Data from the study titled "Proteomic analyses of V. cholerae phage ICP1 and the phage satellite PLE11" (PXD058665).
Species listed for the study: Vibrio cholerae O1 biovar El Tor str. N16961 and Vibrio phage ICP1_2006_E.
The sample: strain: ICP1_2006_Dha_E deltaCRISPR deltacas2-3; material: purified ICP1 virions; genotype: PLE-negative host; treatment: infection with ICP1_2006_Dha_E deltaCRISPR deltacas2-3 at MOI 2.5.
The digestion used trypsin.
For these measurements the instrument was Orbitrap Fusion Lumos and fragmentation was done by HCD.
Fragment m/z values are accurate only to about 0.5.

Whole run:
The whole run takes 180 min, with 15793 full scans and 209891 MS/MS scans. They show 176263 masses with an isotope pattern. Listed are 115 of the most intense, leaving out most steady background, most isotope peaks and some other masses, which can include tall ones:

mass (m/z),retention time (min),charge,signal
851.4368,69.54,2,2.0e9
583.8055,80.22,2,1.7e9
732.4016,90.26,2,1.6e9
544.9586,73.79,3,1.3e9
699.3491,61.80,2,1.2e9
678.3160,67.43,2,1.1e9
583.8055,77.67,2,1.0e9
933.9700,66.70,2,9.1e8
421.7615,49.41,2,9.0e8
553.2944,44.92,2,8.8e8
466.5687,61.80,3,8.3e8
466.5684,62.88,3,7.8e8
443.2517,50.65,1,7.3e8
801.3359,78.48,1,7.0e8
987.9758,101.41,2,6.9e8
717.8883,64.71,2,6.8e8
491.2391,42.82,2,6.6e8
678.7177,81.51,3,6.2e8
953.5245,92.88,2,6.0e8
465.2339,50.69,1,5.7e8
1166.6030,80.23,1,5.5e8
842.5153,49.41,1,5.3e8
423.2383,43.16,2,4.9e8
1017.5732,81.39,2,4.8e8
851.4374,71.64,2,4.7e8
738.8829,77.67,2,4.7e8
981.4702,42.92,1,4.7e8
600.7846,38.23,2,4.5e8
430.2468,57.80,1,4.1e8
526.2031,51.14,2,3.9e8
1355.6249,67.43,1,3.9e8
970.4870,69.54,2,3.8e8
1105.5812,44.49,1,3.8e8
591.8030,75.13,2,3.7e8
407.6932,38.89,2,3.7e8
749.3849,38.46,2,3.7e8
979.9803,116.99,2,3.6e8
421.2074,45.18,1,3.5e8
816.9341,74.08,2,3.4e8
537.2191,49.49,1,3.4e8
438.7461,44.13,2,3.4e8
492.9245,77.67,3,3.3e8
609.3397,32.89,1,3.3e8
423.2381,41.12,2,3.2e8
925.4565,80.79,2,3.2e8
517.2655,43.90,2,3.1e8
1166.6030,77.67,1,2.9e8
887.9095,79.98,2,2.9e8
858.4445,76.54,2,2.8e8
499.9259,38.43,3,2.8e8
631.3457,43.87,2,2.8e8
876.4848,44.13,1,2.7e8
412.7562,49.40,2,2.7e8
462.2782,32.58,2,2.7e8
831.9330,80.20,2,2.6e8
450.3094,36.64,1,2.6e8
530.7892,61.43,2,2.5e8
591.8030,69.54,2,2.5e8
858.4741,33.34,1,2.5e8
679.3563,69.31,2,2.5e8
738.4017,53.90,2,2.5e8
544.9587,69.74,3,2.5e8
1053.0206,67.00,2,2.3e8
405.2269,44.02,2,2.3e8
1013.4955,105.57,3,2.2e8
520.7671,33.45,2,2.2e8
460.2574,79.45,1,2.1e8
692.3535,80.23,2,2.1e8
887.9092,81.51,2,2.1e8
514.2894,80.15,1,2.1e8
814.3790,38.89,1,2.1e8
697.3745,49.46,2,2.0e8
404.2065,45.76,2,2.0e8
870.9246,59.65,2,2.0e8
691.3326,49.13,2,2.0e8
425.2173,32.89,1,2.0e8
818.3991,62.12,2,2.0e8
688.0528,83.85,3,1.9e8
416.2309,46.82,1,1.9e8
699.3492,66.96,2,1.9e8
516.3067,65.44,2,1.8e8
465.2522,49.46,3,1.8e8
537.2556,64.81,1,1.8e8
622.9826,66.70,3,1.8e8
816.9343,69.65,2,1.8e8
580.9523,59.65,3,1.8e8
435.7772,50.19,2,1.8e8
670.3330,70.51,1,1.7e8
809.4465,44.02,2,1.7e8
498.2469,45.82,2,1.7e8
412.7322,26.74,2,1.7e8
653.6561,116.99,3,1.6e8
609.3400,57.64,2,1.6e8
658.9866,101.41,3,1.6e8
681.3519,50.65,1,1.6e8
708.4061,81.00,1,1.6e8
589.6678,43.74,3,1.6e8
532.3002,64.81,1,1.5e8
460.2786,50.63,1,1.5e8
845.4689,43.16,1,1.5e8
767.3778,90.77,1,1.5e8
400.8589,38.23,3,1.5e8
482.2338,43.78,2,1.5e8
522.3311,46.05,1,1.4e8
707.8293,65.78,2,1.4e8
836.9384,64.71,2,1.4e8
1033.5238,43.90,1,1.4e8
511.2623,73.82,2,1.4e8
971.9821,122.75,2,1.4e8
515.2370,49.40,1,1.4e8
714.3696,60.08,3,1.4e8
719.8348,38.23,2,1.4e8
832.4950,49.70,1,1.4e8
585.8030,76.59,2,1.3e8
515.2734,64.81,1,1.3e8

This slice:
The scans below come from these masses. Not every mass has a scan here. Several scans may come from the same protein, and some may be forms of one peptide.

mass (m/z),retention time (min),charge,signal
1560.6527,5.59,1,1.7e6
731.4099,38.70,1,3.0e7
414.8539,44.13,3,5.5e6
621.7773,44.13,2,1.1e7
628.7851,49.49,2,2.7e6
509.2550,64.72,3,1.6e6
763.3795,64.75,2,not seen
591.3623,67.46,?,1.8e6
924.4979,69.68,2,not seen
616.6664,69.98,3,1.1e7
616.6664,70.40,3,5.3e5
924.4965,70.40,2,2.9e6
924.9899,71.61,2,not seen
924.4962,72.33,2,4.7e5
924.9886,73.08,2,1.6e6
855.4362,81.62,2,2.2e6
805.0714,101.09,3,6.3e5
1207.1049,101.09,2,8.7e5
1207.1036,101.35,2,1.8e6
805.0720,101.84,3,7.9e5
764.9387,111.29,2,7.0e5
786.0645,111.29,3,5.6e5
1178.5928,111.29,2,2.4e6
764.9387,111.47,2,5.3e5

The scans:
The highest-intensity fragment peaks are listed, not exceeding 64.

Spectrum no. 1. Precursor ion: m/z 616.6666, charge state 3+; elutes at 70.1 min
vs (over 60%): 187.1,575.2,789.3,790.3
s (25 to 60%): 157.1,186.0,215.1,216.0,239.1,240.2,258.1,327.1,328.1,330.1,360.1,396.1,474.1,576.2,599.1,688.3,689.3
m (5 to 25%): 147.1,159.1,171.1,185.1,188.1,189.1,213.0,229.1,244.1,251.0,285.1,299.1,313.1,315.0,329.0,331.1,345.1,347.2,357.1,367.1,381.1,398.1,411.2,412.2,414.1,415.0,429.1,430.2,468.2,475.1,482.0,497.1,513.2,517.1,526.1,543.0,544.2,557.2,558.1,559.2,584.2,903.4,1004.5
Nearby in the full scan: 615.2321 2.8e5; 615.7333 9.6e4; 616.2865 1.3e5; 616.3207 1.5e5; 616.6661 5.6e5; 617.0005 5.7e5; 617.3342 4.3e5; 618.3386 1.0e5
Rank 1: GVTSSVANETITITNNVK
ID confidence: 0.99
From: Putative baseplate component (ORF73, F1D195, Vibrio phage ICP1)
Assignments:
147.1 → y1
157.1 → b2
229.1 → y2-NH3
258.1 → b3
327.1 → b4-H2O
345.1 → b4
360.1 → y3
414.1 → b5-H2O or b9-H2O 2+
474.1 → y4
513.2 → b6-H2O
557.2 → y5-H2O
575.2 → y5
584.2 → b7-H2O
688.3 → y6
789.3 → y7

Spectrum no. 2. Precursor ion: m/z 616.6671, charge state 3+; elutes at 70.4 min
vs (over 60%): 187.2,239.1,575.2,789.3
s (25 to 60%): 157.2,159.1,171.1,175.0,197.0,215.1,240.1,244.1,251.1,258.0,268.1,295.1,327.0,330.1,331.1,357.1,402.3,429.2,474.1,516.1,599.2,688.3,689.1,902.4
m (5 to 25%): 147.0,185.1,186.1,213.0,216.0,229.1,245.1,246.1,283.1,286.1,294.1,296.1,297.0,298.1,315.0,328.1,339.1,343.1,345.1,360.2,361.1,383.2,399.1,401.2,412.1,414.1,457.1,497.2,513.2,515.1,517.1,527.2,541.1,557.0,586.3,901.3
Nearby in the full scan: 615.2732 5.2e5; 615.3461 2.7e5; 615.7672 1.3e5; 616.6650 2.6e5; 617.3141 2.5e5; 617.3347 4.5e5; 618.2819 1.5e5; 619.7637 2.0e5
Same precursor as scan 1 and at about the same time. Shared peaks include that scan's b3, b4, y1, y3, y4, y5, y6 and y7.
Rank 1: GVTSSVANETITITNNVK
ID confidence: 0.99
From: Putative baseplate component (ORF73, F1D195, Vibrio phage ICP1)
Assignments:
147.0 → y1
229.1 → y2-NH3
246.1 → y2
258.0 → b3
327.0 → b4-H2O
343.1 → y3-NH3
345.1 → b4
360.2 → y3
414.1 → b9-H2O 2+ or b5-H2O
457.1 → y4-NH3
474.1 → y4
513.2 → b6-H2O
575.2 → y5
688.3 → y6
689.1 → y6 isotope
789.3 → y7
902.4 → y8

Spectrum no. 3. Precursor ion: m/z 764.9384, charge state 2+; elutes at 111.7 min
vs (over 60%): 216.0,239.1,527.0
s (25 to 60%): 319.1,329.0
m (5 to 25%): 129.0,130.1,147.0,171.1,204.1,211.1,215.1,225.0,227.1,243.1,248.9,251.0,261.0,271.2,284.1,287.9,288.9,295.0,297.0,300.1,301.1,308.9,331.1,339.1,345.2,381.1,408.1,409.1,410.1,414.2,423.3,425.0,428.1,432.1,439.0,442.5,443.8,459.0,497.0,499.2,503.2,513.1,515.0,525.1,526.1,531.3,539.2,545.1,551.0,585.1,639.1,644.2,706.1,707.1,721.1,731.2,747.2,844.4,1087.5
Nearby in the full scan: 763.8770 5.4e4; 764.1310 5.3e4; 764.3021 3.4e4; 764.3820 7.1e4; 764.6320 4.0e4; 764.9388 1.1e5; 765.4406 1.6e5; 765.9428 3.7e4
Rank 1: TNILENLSLVIN[Deamidated]GK
ID confidence: 0.99
From: Putative baseplate component (ORF73, F1D195, Vibrio phage ICP1)
Assignments:
129.0 → y1-H2O
147.0 → y1
204.1 → y2
216.0 → b2
301.1 → a3 or y3-H2O
319.1 → y3
329.0 → b3
414.2 → a4 or y4-H2O
425.0 → b4-NH3
432.1 → y4
531.3 → y5
644.2 → y6
731.2 → y7
844.4 → y8
1087.5 → y10

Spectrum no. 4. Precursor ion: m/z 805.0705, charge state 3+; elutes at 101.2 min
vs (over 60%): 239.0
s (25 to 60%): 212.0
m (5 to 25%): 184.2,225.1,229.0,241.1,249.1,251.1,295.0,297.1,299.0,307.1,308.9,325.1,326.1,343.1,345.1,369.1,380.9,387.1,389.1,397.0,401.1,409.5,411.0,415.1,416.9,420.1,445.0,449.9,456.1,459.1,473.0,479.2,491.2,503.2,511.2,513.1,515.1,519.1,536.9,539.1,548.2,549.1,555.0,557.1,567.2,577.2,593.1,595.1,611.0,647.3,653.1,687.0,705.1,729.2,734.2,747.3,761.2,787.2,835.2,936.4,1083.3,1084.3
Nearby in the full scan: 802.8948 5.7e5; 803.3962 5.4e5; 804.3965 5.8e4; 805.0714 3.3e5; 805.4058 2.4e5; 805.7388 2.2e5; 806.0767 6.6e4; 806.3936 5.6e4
Rank 1: NNNLTFNTSPNIFTTSVGALC[Carbamidomethyl]K
ID confidence: 0.99
From: Putative baseplate component (ORF73, F1D195, Vibrio phage ICP1)
Assignments:
212.0 → b2-NH3
229.0 → b2
307.1 → y2
325.1 → b3-H2O
343.1 → b3
420.1 → y3
456.1 → b4
491.2 → y4
539.1 → b5-H2O
548.2 → y5
557.1 → b5
647.3 → y6
734.2 → y7
835.2 → y8
936.4 → y9
1083.3 → y10

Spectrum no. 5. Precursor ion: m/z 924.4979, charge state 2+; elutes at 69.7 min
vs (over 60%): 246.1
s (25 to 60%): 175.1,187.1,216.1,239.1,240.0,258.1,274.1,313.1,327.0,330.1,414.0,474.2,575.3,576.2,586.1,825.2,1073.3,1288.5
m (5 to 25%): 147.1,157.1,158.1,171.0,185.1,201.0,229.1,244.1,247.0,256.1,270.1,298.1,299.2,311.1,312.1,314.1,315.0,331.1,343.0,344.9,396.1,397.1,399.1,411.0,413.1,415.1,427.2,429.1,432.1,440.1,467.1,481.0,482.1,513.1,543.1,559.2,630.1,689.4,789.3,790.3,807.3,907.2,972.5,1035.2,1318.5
The same neutral mass as scan 2, in a different charge state. Shared peaks include that scan's b3, b4, y1, y2, y4, y5 and y7.
Rank 1: GVTSSVANETITITNNVK
ID confidence: 0.99
From: Putative baseplate component (ORF73, F1D195, Vibrio phage ICP1)
Assignments:
147.1 → y1
157.1 → b2
229.1 → y2-NH3
246.1 → y2
258.1 → b3
327.0 → b4-H2O
344.9 → b4
414.0 → b5-H2O
432.1 → b5
474.2 → y4
513.1 → b6-H2O
575.3 → y5
789.3 → y7

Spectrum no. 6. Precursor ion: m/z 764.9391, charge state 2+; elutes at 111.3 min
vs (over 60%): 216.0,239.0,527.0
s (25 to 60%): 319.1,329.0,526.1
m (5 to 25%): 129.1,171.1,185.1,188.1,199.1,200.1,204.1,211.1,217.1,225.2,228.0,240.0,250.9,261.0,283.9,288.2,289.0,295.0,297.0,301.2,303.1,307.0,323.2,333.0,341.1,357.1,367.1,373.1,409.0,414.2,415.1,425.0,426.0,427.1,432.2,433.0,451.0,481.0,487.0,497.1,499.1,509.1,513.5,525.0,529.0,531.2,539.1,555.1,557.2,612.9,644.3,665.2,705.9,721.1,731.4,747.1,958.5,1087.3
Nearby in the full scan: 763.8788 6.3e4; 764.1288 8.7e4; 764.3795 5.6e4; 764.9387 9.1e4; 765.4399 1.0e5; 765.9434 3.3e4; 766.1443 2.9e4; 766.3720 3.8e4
The same precursor as scan 3 and at about the same time. The peaks in common include scan 3's b2, b3, y2, y3, y4, y5, y6 and y7.
Rank 1: TNILENLSLVIN[Deamidated]GK
ID confidence: 0.98
From: Putative baseplate component (ORF73, F1D195, Vibrio phage ICP1)
Assignments:
129.1 → y1-H2O
188.1 → a2
199.1 → b2-NH3
204.1 → y2
216.0 → b2
301.2 → a3 or y3-H2O
319.1 → y3
329.0 → b3
414.2 → a4 or y4-H2O
432.2 → y4
433.0 → y4 isotope
531.2 → y5
644.3 → y6
731.4 → y7
958.5 → y9

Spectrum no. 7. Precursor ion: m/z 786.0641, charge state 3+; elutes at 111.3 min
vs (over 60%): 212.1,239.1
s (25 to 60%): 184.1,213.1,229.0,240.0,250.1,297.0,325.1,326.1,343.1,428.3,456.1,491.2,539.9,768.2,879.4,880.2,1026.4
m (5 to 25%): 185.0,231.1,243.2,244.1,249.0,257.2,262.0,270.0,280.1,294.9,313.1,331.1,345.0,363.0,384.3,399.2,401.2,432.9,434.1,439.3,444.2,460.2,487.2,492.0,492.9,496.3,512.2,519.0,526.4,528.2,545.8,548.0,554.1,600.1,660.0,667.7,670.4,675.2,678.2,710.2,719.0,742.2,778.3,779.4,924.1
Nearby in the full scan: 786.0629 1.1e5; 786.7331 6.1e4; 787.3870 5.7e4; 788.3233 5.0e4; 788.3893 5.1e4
Against scan 4, the neutral mass is about 57.02 Da lighter. Shared peaks include scan 4's b2, b3 and b4. Shifted by that mass: scan 4's y2 to 250.1, y3 to 363.0, y5 to 491.2, y8 to 778.3, y9 to 879.4.
Rank 1: NNNLTFNTSPNIFTTSVGALCK
ID confidence: 0.99
From: Putative baseplate component (ORF73, F1D195, Vibrio phage ICP1)
Assignments:
229.0 → b2
250.1 → y2
325.1 → b3-H2O
343.1 → b3
363.0 → y3
456.1 → b4
491.2 → y5
778.3 → y8
879.4 → y9
1026.4 → y10

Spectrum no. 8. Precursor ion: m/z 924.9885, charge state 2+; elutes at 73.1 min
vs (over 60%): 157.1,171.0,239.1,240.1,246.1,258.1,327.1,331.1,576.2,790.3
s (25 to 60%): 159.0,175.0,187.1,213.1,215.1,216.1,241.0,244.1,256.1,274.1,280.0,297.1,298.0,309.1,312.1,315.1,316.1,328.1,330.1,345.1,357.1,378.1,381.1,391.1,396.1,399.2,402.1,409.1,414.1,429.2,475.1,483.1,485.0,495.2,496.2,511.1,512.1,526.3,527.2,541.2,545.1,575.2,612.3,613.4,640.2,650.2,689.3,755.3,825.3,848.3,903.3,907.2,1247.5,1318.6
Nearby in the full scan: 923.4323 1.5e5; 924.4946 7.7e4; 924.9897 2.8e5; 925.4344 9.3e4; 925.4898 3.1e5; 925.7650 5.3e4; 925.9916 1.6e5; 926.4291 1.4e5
Against scan 5, this peptide measures about 0.98 Da heavier. Shared peaks include that scan's b2, b3, b4 and y2.
Rank 1: GVTSSVANETITITNN[Deamidated]VK
ID confidence: 0.80
Not ruled out: GVTSSVANETITITN[Deamidated]NVK (confidence 0.15)
From: Putative baseplate component (ORF73, F1D195, Vibrio phage ICP1)
Assignments (first sequence):
157.1 → b2
246.1 → y2
258.1 → b3
327.1 → b4-H2O
345.1 → b4
414.1 → b5-H2O
475.1 → y4
576.2 → y5
689.3 → y6
790.3 → y7
903.3 → y8
1247.5 → y11
1318.6 → y12

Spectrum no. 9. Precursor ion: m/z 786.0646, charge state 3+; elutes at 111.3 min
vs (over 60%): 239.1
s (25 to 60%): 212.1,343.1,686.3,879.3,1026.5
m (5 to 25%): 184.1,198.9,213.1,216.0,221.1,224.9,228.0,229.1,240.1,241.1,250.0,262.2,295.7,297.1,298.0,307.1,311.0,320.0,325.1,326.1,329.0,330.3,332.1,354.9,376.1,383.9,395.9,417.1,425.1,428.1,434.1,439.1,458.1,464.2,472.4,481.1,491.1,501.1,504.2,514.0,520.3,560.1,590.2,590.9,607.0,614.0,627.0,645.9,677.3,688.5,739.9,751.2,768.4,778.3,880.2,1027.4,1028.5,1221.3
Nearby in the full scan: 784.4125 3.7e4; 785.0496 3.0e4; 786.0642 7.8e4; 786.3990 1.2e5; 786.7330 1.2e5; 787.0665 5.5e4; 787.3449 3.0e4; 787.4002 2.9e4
Same precursor as scan 7 and at about the same time. Shared peaks include scan 7's b2, b3, y2, y5, y8, y9 and y10.
Rank 1: NNNLTFNTSPNIFTTSVGALCK
ID confidence: 0.99
From: Putative baseplate component (ORF73, F1D195, Vibrio phage ICP1)
Assignments:
212.1 → b2-NH3
229.1 → b2
250.0 → y2
295.7 → y6 2+
325.1 → b3-H2O
343.1 → b3
417.1 → y4-NH3
434.1 → y4
439.1 → b4-NH3
491.1 → y5
590.2 → y6
677.3 → y7
686.3 → b6-H2O
778.3 → y8
879.3 → y9
880.2 → y9 isotope
1026.5 → y10
1027.4 → y10 isotope

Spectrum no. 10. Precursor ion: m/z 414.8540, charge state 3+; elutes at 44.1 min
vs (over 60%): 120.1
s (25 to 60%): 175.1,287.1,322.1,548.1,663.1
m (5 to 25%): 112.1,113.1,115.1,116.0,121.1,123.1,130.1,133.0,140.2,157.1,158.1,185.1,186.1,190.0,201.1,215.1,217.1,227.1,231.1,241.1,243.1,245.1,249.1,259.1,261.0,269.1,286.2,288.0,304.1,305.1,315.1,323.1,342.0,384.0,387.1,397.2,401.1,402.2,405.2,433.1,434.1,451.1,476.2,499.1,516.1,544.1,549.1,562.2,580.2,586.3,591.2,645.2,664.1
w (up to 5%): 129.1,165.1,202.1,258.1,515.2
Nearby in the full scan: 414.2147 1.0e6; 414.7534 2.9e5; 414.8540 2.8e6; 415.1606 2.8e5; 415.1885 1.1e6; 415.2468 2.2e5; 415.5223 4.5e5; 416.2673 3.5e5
Rank 1: FREDDEEFR
ID confidence: 0.99
From: Putative baseplate component (ORF73, F1D195, Vibrio phage ICP1)
Assignments:
120.1 → Imm-F
175.1 → y1
217.1 → b3 2+
286.2 → b2-H2O
287.1 → b2-NH3
304.1 → b2 or y2-H2O
305.1 → y2-NH3
322.1 → y2
405.2 → a3
433.1 → b3
434.1 → b3 isotope
451.1 → y3
548.1 → b4 or y8 2+
562.2 → y4-H2O
580.2 → y4
645.2 → b5-H2O
663.1 → b5
664.1 → b5 isotope

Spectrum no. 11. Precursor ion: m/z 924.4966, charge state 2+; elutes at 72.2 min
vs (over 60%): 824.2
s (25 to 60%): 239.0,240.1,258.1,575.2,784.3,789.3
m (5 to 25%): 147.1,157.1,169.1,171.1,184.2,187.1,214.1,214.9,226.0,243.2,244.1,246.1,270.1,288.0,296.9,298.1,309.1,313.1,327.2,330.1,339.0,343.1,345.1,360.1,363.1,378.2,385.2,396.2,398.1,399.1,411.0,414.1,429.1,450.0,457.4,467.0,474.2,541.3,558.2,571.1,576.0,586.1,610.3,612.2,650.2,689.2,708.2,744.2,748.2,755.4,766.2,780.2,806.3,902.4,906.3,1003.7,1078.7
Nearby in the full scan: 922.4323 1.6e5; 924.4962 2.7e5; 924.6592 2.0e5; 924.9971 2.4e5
Same neutral mass as scan 1, in a different charge state, but 2 min later. Recurring here: that scan's b2, b3, b4, y1, y3, y4, y5 and y7.
Rank 1: GVTSSVANETITITNNVK
ID confidence: 0.99
From: Putative baseplate component (ORF73, F1D195, Vibrio phage ICP1)
Assignments:
147.1 → y1
157.1 → b2
246.1 → y2
258.1 → b3
343.1 → y3-NH3
345.1 → b4
360.1 → y3
414.1 → b5-H2O
474.2 → y4
558.2 → y5-NH3
575.2 → y5
576.0 → y5 isotope
789.3 → y7
902.4 → y8

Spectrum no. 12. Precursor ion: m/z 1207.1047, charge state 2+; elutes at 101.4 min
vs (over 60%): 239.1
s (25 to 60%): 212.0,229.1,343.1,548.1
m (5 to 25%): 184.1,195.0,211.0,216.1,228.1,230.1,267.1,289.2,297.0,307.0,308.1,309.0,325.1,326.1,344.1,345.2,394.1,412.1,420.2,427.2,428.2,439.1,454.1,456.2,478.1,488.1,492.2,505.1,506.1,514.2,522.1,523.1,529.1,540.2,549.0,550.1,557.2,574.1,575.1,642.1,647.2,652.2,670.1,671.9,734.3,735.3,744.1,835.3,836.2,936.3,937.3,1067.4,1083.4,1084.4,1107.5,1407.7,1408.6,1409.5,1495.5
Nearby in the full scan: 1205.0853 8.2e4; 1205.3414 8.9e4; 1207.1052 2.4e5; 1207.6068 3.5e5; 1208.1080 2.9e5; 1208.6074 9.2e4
The same neutral mass as scan 4, at another charge and at about the same time. Shared peaks include that scan's y2, y3, y5, y6, y7, y8, y9 and y10.
Rank 1: NNNLTFNTSPNIFTTSVGALC[Carbamidomethyl]K
ID confidence: 0.99
From: Putative baseplate component (ORF73, F1D195, Vibrio phage ICP1)
Assignments:
211.0 → b2-H2O
212.0 → b2-NH3
229.1 → b2
289.2 → y2-H2O
307.0 → y2
325.1 → b3-H2O
343.1 → b3
420.2 → y3
428.2 → a4
439.1 → b4-NH3
456.2 → b4
529.1 → a5
540.2 → b5-NH3
548.1 → y5
549.0 → y5 isotope
557.2 → b5
647.2 → y6
734.3 → y7
835.3 → y8
936.3 → y9
937.3 → y9 isotope
1083.4 → y10
1407.7 → y13

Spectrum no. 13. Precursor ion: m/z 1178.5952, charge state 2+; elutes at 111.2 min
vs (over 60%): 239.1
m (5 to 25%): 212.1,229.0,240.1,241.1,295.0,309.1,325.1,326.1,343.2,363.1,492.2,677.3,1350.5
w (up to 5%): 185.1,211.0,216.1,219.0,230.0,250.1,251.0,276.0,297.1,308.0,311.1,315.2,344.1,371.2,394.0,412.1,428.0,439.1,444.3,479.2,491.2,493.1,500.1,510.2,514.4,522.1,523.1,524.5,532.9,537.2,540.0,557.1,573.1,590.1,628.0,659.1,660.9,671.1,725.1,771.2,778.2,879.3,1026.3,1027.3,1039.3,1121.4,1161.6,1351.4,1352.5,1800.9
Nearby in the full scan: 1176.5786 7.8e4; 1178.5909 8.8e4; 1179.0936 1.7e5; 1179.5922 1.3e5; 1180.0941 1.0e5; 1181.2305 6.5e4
The same neutral mass as scan 9, in a different charge state and at about the same time. Shared peaks include that scan's b3, y2, y5, y6, y7, y8, y9 and y10.
Rank 1: NNNLTFNTSPNIFTTSVGALCK
ID confidence: 0.99
From: Putative baseplate component (ORF73, F1D195, Vibrio phage ICP1)
Assignments:
211.0 → b2-H2O
212.1 → b2-NH3
229.0 → b2
250.1 → y2
325.1 → b3-H2O
326.1 → b3-NH3
343.2 → b3
363.1 → y3
439.1 → b4-NH3
491.2 → y5
540.0 → b5-NH3
557.1 → b5
573.1 → y6-NH3
590.1 → y6
677.3 → y7
778.2 → y8
879.3 → y9
1026.3 → y10

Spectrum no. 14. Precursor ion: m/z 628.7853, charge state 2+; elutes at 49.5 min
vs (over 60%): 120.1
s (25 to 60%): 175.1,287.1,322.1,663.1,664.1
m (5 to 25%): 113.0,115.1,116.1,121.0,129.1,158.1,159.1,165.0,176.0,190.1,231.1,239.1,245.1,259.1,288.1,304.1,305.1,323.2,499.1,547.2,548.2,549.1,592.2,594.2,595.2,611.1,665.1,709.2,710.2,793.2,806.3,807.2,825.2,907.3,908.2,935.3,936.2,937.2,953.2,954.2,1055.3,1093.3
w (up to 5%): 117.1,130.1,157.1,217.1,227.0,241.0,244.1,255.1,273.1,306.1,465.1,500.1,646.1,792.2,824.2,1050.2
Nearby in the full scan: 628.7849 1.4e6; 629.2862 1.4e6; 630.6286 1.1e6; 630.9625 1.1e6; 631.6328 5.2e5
Rank 1: unidentified

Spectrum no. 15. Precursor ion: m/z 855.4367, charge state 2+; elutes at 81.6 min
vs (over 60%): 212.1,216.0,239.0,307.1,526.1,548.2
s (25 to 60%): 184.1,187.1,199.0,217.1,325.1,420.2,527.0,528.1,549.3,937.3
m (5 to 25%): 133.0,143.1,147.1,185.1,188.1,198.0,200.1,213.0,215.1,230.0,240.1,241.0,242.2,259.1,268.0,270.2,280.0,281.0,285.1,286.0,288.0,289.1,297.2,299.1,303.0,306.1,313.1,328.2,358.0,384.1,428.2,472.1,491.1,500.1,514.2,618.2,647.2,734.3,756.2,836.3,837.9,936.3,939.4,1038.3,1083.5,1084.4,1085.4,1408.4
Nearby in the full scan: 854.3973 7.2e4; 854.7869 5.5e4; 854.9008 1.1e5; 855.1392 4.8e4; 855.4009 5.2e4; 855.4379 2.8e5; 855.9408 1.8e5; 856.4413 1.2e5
Relative to scan 4, the neutral mass is about 703.33 Da lighter. Recurring here: scan 4's y2, y3, y4, y5, y6, y7, y9 and y10.
Rank 1: NTSPNIFTTSVGALC[Carbamidomethyl]K
ID confidence: 0.99
From: Putative baseplate component (ORF73, F1D195, Vibrio phage ICP1)
Assignments:
147.1 → y1
198.0 → b2-H2O
199.0 → b2-NH3
216.0 → b2
285.1 → b3-H2O
303.0 → b3
307.1 → y2
420.2 → y3
491.1 → y4
514.2 → b5
548.2 → y5
647.2 → y6
734.3 → y7
936.3 → y9
1083.5 → y10
1084.4 → y10 isotope

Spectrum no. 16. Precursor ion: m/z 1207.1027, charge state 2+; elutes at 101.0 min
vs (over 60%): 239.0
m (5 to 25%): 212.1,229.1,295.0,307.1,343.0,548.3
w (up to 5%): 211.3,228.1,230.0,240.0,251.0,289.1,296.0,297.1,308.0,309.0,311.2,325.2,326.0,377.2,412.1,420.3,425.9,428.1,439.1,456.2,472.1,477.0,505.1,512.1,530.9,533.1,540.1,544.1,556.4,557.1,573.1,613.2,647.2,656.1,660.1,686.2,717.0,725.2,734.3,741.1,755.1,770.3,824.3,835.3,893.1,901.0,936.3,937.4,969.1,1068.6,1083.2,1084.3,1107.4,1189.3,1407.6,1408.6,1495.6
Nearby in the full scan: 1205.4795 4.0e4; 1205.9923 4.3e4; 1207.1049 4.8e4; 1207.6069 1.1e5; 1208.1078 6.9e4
Same neutral mass as scan 4, in a different charge state and at about the same time. Recurring here: that scan's y2, y3, y5, y6, y7, y8, y9 and y10.
Rank 1: NNNLTFNTSPNIFTTSVGALC[Carbamidomethyl]K
ID confidence: 0.99
From: Putative baseplate component (ORF73, F1D195, Vibrio phage ICP1)
Assignments:
212.1 → b2-NH3
229.1 → b2
307.1 → y2
325.2 → b3-H2O
326.0 → b3-NH3
343.0 → b3
420.3 → y3
456.2 → b4
540.1 → b5-NH3
548.3 → y5
557.1 → b5
647.2 → y6
734.3 → y7
835.3 → y8
936.3 → y9
937.4 → y9 isotope
1083.2 → y10
1084.3 → y10 isotope
1407.6 → y13
1408.6 → y13 isotope

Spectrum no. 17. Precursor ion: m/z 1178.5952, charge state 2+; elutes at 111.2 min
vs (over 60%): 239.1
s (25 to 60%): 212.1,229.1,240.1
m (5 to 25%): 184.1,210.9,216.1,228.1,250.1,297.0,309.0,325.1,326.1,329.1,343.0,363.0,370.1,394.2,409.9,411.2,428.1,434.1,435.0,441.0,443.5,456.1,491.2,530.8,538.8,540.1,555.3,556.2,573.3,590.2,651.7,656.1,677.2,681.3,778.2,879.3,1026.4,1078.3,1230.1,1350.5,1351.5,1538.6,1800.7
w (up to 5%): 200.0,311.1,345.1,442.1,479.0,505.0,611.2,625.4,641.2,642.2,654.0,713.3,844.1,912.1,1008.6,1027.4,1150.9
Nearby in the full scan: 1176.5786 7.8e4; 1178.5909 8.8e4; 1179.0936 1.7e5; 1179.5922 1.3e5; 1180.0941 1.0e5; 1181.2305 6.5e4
Same precursor as scan 13 and at about the same time. The peaks in common include scan 13's y2, y3, y5, y6, y7, y8, y9 and y10.
Rank 1: NNNLTFNTSPNIFTTSVGALCK
ID confidence: 0.99
From: Putative baseplate component (ORF73, F1D195, Vibrio phage ICP1)
Assignments:
210.9 → b2-H2O
212.1 → b2-NH3
229.1 → b2
250.1 → y2
325.1 → b3-H2O
343.0 → b3
345.1 → y3-H2O
363.0 → y3
428.1 → a4
434.1 → y4
456.1 → b4
491.2 → y5
540.1 → b5-NH3
573.3 → y6-NH3
590.2 → y6
677.2 → y7
778.2 → y8
879.3 → y9
1026.4 → y10
1027.4 → y10 isotope
1350.5 → y13
1538.6 → y15

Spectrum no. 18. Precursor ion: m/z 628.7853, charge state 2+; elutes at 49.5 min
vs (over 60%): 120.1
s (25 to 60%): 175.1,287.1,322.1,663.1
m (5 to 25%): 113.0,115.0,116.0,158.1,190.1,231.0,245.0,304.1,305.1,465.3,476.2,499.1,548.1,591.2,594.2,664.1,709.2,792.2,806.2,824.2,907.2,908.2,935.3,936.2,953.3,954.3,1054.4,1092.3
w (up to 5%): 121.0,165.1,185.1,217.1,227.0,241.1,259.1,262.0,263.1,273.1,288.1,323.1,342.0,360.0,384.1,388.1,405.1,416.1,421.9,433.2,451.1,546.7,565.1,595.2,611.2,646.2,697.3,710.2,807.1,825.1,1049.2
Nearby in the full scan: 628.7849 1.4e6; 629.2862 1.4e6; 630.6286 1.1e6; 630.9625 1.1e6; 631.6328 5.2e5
Compared with scan 10, the neutral mass is about 14.02 Da heavier. The peaks in common include that scan's b3, b5, y1 and y2. Moved by the same mass: that scan's y4 to 594.2.
Rank 1: FREDDEE[Methyl]FR
ID confidence: 0.65
Not ruled out: FREDDE[Methyl]EFR (confidence 0.25)
From: Putative baseplate component (ORF73, F1D195, Vibrio phage ICP1)
Assignments (first sequence):
175.1 → y1
287.1 → b2-NH3
304.1 → b2
305.1 → y2-NH3
322.1 → y2
405.1 → a3
416.1 → b3-NH3
433.2 → b3
548.1 → b4
594.2 → y4
595.2 → y4 isotope
646.2 → b5-NH3
663.1 → b5
664.1 → b5 isotope
709.2 → y5
710.2 → y5 isotope
792.2 → b6
806.2 → y6-H2O
807.1 → y6-H2O isotope
824.2 → y6
825.1 → y6 isotope
907.2 → a7
935.3 → b7
953.3 → y7
954.3 → y7 isotope
1054.4 → a8
1092.3 → y8-NH3

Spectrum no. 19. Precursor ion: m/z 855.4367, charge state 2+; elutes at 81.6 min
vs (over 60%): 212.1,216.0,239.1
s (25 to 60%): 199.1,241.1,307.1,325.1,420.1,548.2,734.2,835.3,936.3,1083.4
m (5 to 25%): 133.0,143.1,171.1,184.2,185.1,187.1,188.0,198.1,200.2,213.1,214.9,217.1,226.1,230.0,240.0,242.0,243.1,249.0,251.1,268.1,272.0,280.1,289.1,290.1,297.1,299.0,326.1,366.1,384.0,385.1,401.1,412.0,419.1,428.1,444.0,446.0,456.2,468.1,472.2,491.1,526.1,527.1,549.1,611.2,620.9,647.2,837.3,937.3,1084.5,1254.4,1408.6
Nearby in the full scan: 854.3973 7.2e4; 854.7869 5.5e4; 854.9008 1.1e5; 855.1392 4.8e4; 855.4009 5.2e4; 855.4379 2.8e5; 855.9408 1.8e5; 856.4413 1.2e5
The same precursor as scan 15 and at about the same time. The peaks in common include that scan's y2, y3, y4, y5, y6, y7, y9 and y10.
Rank 1: NTSPNIFTTSVGALC[Carbamidomethyl]K
ID confidence: 0.99
From: Putative baseplate component (ORF73, F1D195, Vibrio phage ICP1)
Assignments:
216.0 → b2
289.1 → y2-H2O
307.1 → y2
420.1 → y3
491.1 → y4
548.2 → y5
549.1 → y5 isotope
647.2 → y6
734.2 → y7
835.3 → y8
936.3 → y9
1083.4 → y10
1084.5 → y10 isotope

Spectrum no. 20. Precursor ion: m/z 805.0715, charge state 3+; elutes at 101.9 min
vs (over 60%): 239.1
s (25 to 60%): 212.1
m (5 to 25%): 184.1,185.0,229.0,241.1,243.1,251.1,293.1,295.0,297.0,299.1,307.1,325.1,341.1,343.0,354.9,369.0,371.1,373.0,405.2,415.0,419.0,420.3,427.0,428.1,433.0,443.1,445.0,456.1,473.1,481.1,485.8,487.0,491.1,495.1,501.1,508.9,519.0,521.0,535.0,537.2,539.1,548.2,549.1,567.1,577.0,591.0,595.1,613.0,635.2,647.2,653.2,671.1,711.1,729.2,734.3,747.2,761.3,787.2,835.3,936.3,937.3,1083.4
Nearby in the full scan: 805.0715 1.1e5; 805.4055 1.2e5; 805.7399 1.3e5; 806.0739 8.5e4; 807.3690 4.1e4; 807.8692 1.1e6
The same neutral mass as scan 16, at another charge. Recurring here: that scan's b4, y2, y3, y5, y7, y8, y9 and y10.
Rank 1: NNNLTFNTSPNIFTTSVGALC[Carbamidomethyl]K
ID confidence: 0.99
From: Putative baseplate component (ORF73, F1D195, Vibrio phage ICP1)
Assignments:
229.0 → b2
307.1 → y2
325.1 → b3-H2O
343.0 → b3
420.3 → y3
456.1 → b4
473.1 → y4-H2O
491.1 → y4
548.2 → y5
734.3 → y7
835.3 → y8
936.3 → y9
1083.4 → y10

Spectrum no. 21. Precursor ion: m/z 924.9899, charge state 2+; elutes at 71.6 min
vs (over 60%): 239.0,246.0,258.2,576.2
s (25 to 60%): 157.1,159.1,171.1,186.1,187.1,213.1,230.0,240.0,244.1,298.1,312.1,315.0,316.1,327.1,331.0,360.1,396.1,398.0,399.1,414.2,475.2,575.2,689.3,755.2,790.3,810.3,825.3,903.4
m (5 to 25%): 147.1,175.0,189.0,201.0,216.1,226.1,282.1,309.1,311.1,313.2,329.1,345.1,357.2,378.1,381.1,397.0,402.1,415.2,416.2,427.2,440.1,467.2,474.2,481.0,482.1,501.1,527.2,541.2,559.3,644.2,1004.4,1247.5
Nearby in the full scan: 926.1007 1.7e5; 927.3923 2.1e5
Against scan 5, the neutral mass is about 0.98 Da heavier. The peaks in common include scan 5's b2, b3, b4, y1 and y2.
Rank 1: GVTSSVANETITITN[Deamidated]NVK
ID confidence: 0.65
Not ruled out: GVTSSVANETITITNN[Deamidated]VK (confidence 0.35)
From: Putative baseplate component (ORF73, F1D195, Vibrio phage ICP1)
Assignments (first sequence):
147.1 → y1
157.1 → b2
230.0 → a3
246.0 → y2
258.2 → b3
327.1 → b4-H2O
345.1 → b4
360.1 → y3
414.2 → b5-H2O
475.2 → y4
559.3 → y5-NH3
576.2 → y5
689.3 → y6
790.3 → y7
903.4 → y8
1004.4 → y9
1247.5 → y11

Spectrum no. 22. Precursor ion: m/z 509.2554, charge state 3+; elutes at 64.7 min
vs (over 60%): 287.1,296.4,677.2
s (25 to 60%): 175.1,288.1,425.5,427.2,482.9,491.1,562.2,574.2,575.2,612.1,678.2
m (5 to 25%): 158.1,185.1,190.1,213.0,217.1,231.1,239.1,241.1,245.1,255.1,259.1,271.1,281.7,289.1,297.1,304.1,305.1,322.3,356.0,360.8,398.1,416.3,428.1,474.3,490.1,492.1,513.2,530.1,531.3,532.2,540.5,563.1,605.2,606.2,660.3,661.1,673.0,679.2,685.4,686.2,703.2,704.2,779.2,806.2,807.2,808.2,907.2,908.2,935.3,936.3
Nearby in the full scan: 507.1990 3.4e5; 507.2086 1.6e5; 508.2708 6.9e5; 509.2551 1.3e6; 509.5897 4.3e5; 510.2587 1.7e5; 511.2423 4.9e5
Rank 1: FRE[Methyl]DDEEFRLR
ID confidence: 0.70
Not ruled out: FRED[Methyl]DEEFRLR (confidence 0.15)
From: Putative baseplate component (ORF73, F1D195, Vibrio phage ICP1)
Assignments (first sequence):
158.1 → y1-NH3
175.1 → y1
271.1 → y2-NH3
281.7 → b4 2+
288.1 → y2
296.4 → y4 2+
304.1 → b2
360.8 → y5 2+ or y8 3+
425.5 → y6 2+
427.2 → y3-NH3
482.9 → y7 2+
562.2 → b4
574.2 → y4-NH3
612.1 → y9 2+
677.2 → b5
806.2 → b6
935.3 → b7

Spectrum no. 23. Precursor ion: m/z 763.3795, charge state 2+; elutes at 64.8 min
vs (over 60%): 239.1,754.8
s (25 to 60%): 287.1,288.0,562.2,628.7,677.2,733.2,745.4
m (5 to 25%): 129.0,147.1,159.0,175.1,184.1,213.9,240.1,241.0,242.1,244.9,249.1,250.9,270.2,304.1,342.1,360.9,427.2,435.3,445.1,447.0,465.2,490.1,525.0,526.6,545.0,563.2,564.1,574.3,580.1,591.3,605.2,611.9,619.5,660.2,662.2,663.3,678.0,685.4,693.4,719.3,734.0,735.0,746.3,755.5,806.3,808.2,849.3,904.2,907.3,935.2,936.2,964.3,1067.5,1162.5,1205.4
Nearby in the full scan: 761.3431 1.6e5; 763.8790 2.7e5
Rank 1: FRE[Methyl]DDEEFRLR
ID confidence: 0.80
Not ruled out: FRED[Methyl]DEEFRLR (confidence 0.10)
From: Putative baseplate component (ORF73, F1D195, Vibrio phage ICP1)
Assignments (first sequence):
175.1 → y1
270.2 → y2-H2O
287.1 → b2-NH3
304.1 → b2
360.9 → y5 2+
427.2 → y3-NH3
447.0 → b3
562.2 → b4
563.2 → b4 isotope
574.3 → y4-NH3
591.3 → y4
611.9 → y9 2+
660.2 → b5-NH3
677.2 → b5
678.0 → b5 isotope
754.8 → precursor-H2O 2+
806.3 → b6
849.3 → y6
907.3 → a7
935.2 → b7
936.2 → b7 isotope
964.3 → y7

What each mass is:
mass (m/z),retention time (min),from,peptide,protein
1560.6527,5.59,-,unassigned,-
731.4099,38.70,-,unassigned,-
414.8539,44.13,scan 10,FREDDEEFR,ORF73
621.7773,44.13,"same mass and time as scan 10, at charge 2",FREDDEEFR,ORF73
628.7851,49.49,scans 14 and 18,FREDDEE[Methyl]FR (site uncertain),ORF73
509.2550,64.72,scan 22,FRE[Methyl]DDEEFRLR (site uncertain),ORF73
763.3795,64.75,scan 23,FRE[Methyl]DDEEFRLR (site uncertain),ORF73
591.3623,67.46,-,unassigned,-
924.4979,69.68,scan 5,GVTSSVANETITITNNVK,ORF73
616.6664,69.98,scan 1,GVTSSVANETITITNNVK,ORF73
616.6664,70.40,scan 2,GVTSSVANETITITNNVK,ORF73
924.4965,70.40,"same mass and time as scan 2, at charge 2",GVTSSVANETITITNNVK,ORF73
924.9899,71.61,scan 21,GVTSSVANETITITN[Deamidated]NVK (site uncertain),ORF73
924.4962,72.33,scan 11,GVTSSVANETITITNNVK,ORF73
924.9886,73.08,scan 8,GVTSSVANETITITNN[Deamidated]VK (site uncertain),ORF73
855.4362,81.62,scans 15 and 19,NTSPNIFTTSVGALC[Carbamidomethyl]K,ORF73
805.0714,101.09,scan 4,NNNLTFNTSPNIFTTSVGALC[Carbamidomethyl]K,ORF73
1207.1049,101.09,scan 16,NNNLTFNTSPNIFTTSVGALC[Carbamidomethyl]K,ORF73
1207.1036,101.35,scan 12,NNNLTFNTSPNIFTTSVGALC[Carbamidomethyl]K,ORF73
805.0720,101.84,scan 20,NNNLTFNTSPNIFTTSVGALC[Carbamidomethyl]K,ORF73
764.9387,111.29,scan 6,TNILENLSLVIN[Deamidated]GK,ORF73
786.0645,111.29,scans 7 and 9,NNNLTFNTSPNIFTTSVGALCK,ORF73
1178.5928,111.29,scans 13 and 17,NNNLTFNTSPNIFTTSVGALCK,ORF73
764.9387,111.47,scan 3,TNILENLSLVIN[Deamidated]GK,ORF73

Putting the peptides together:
- Scans 1, 2, 3, 4, 5, 6, 7, 8, 9, 10, 11, 12, 13, 15, 16, 17, 18, 19, 20, 21, 22 and 23: 6 peptides of Putative baseplate component (ORF73, F1D195, Vibrio phage ICP1). These scans cover residues 171-224 and 264-274 of its 473 residues.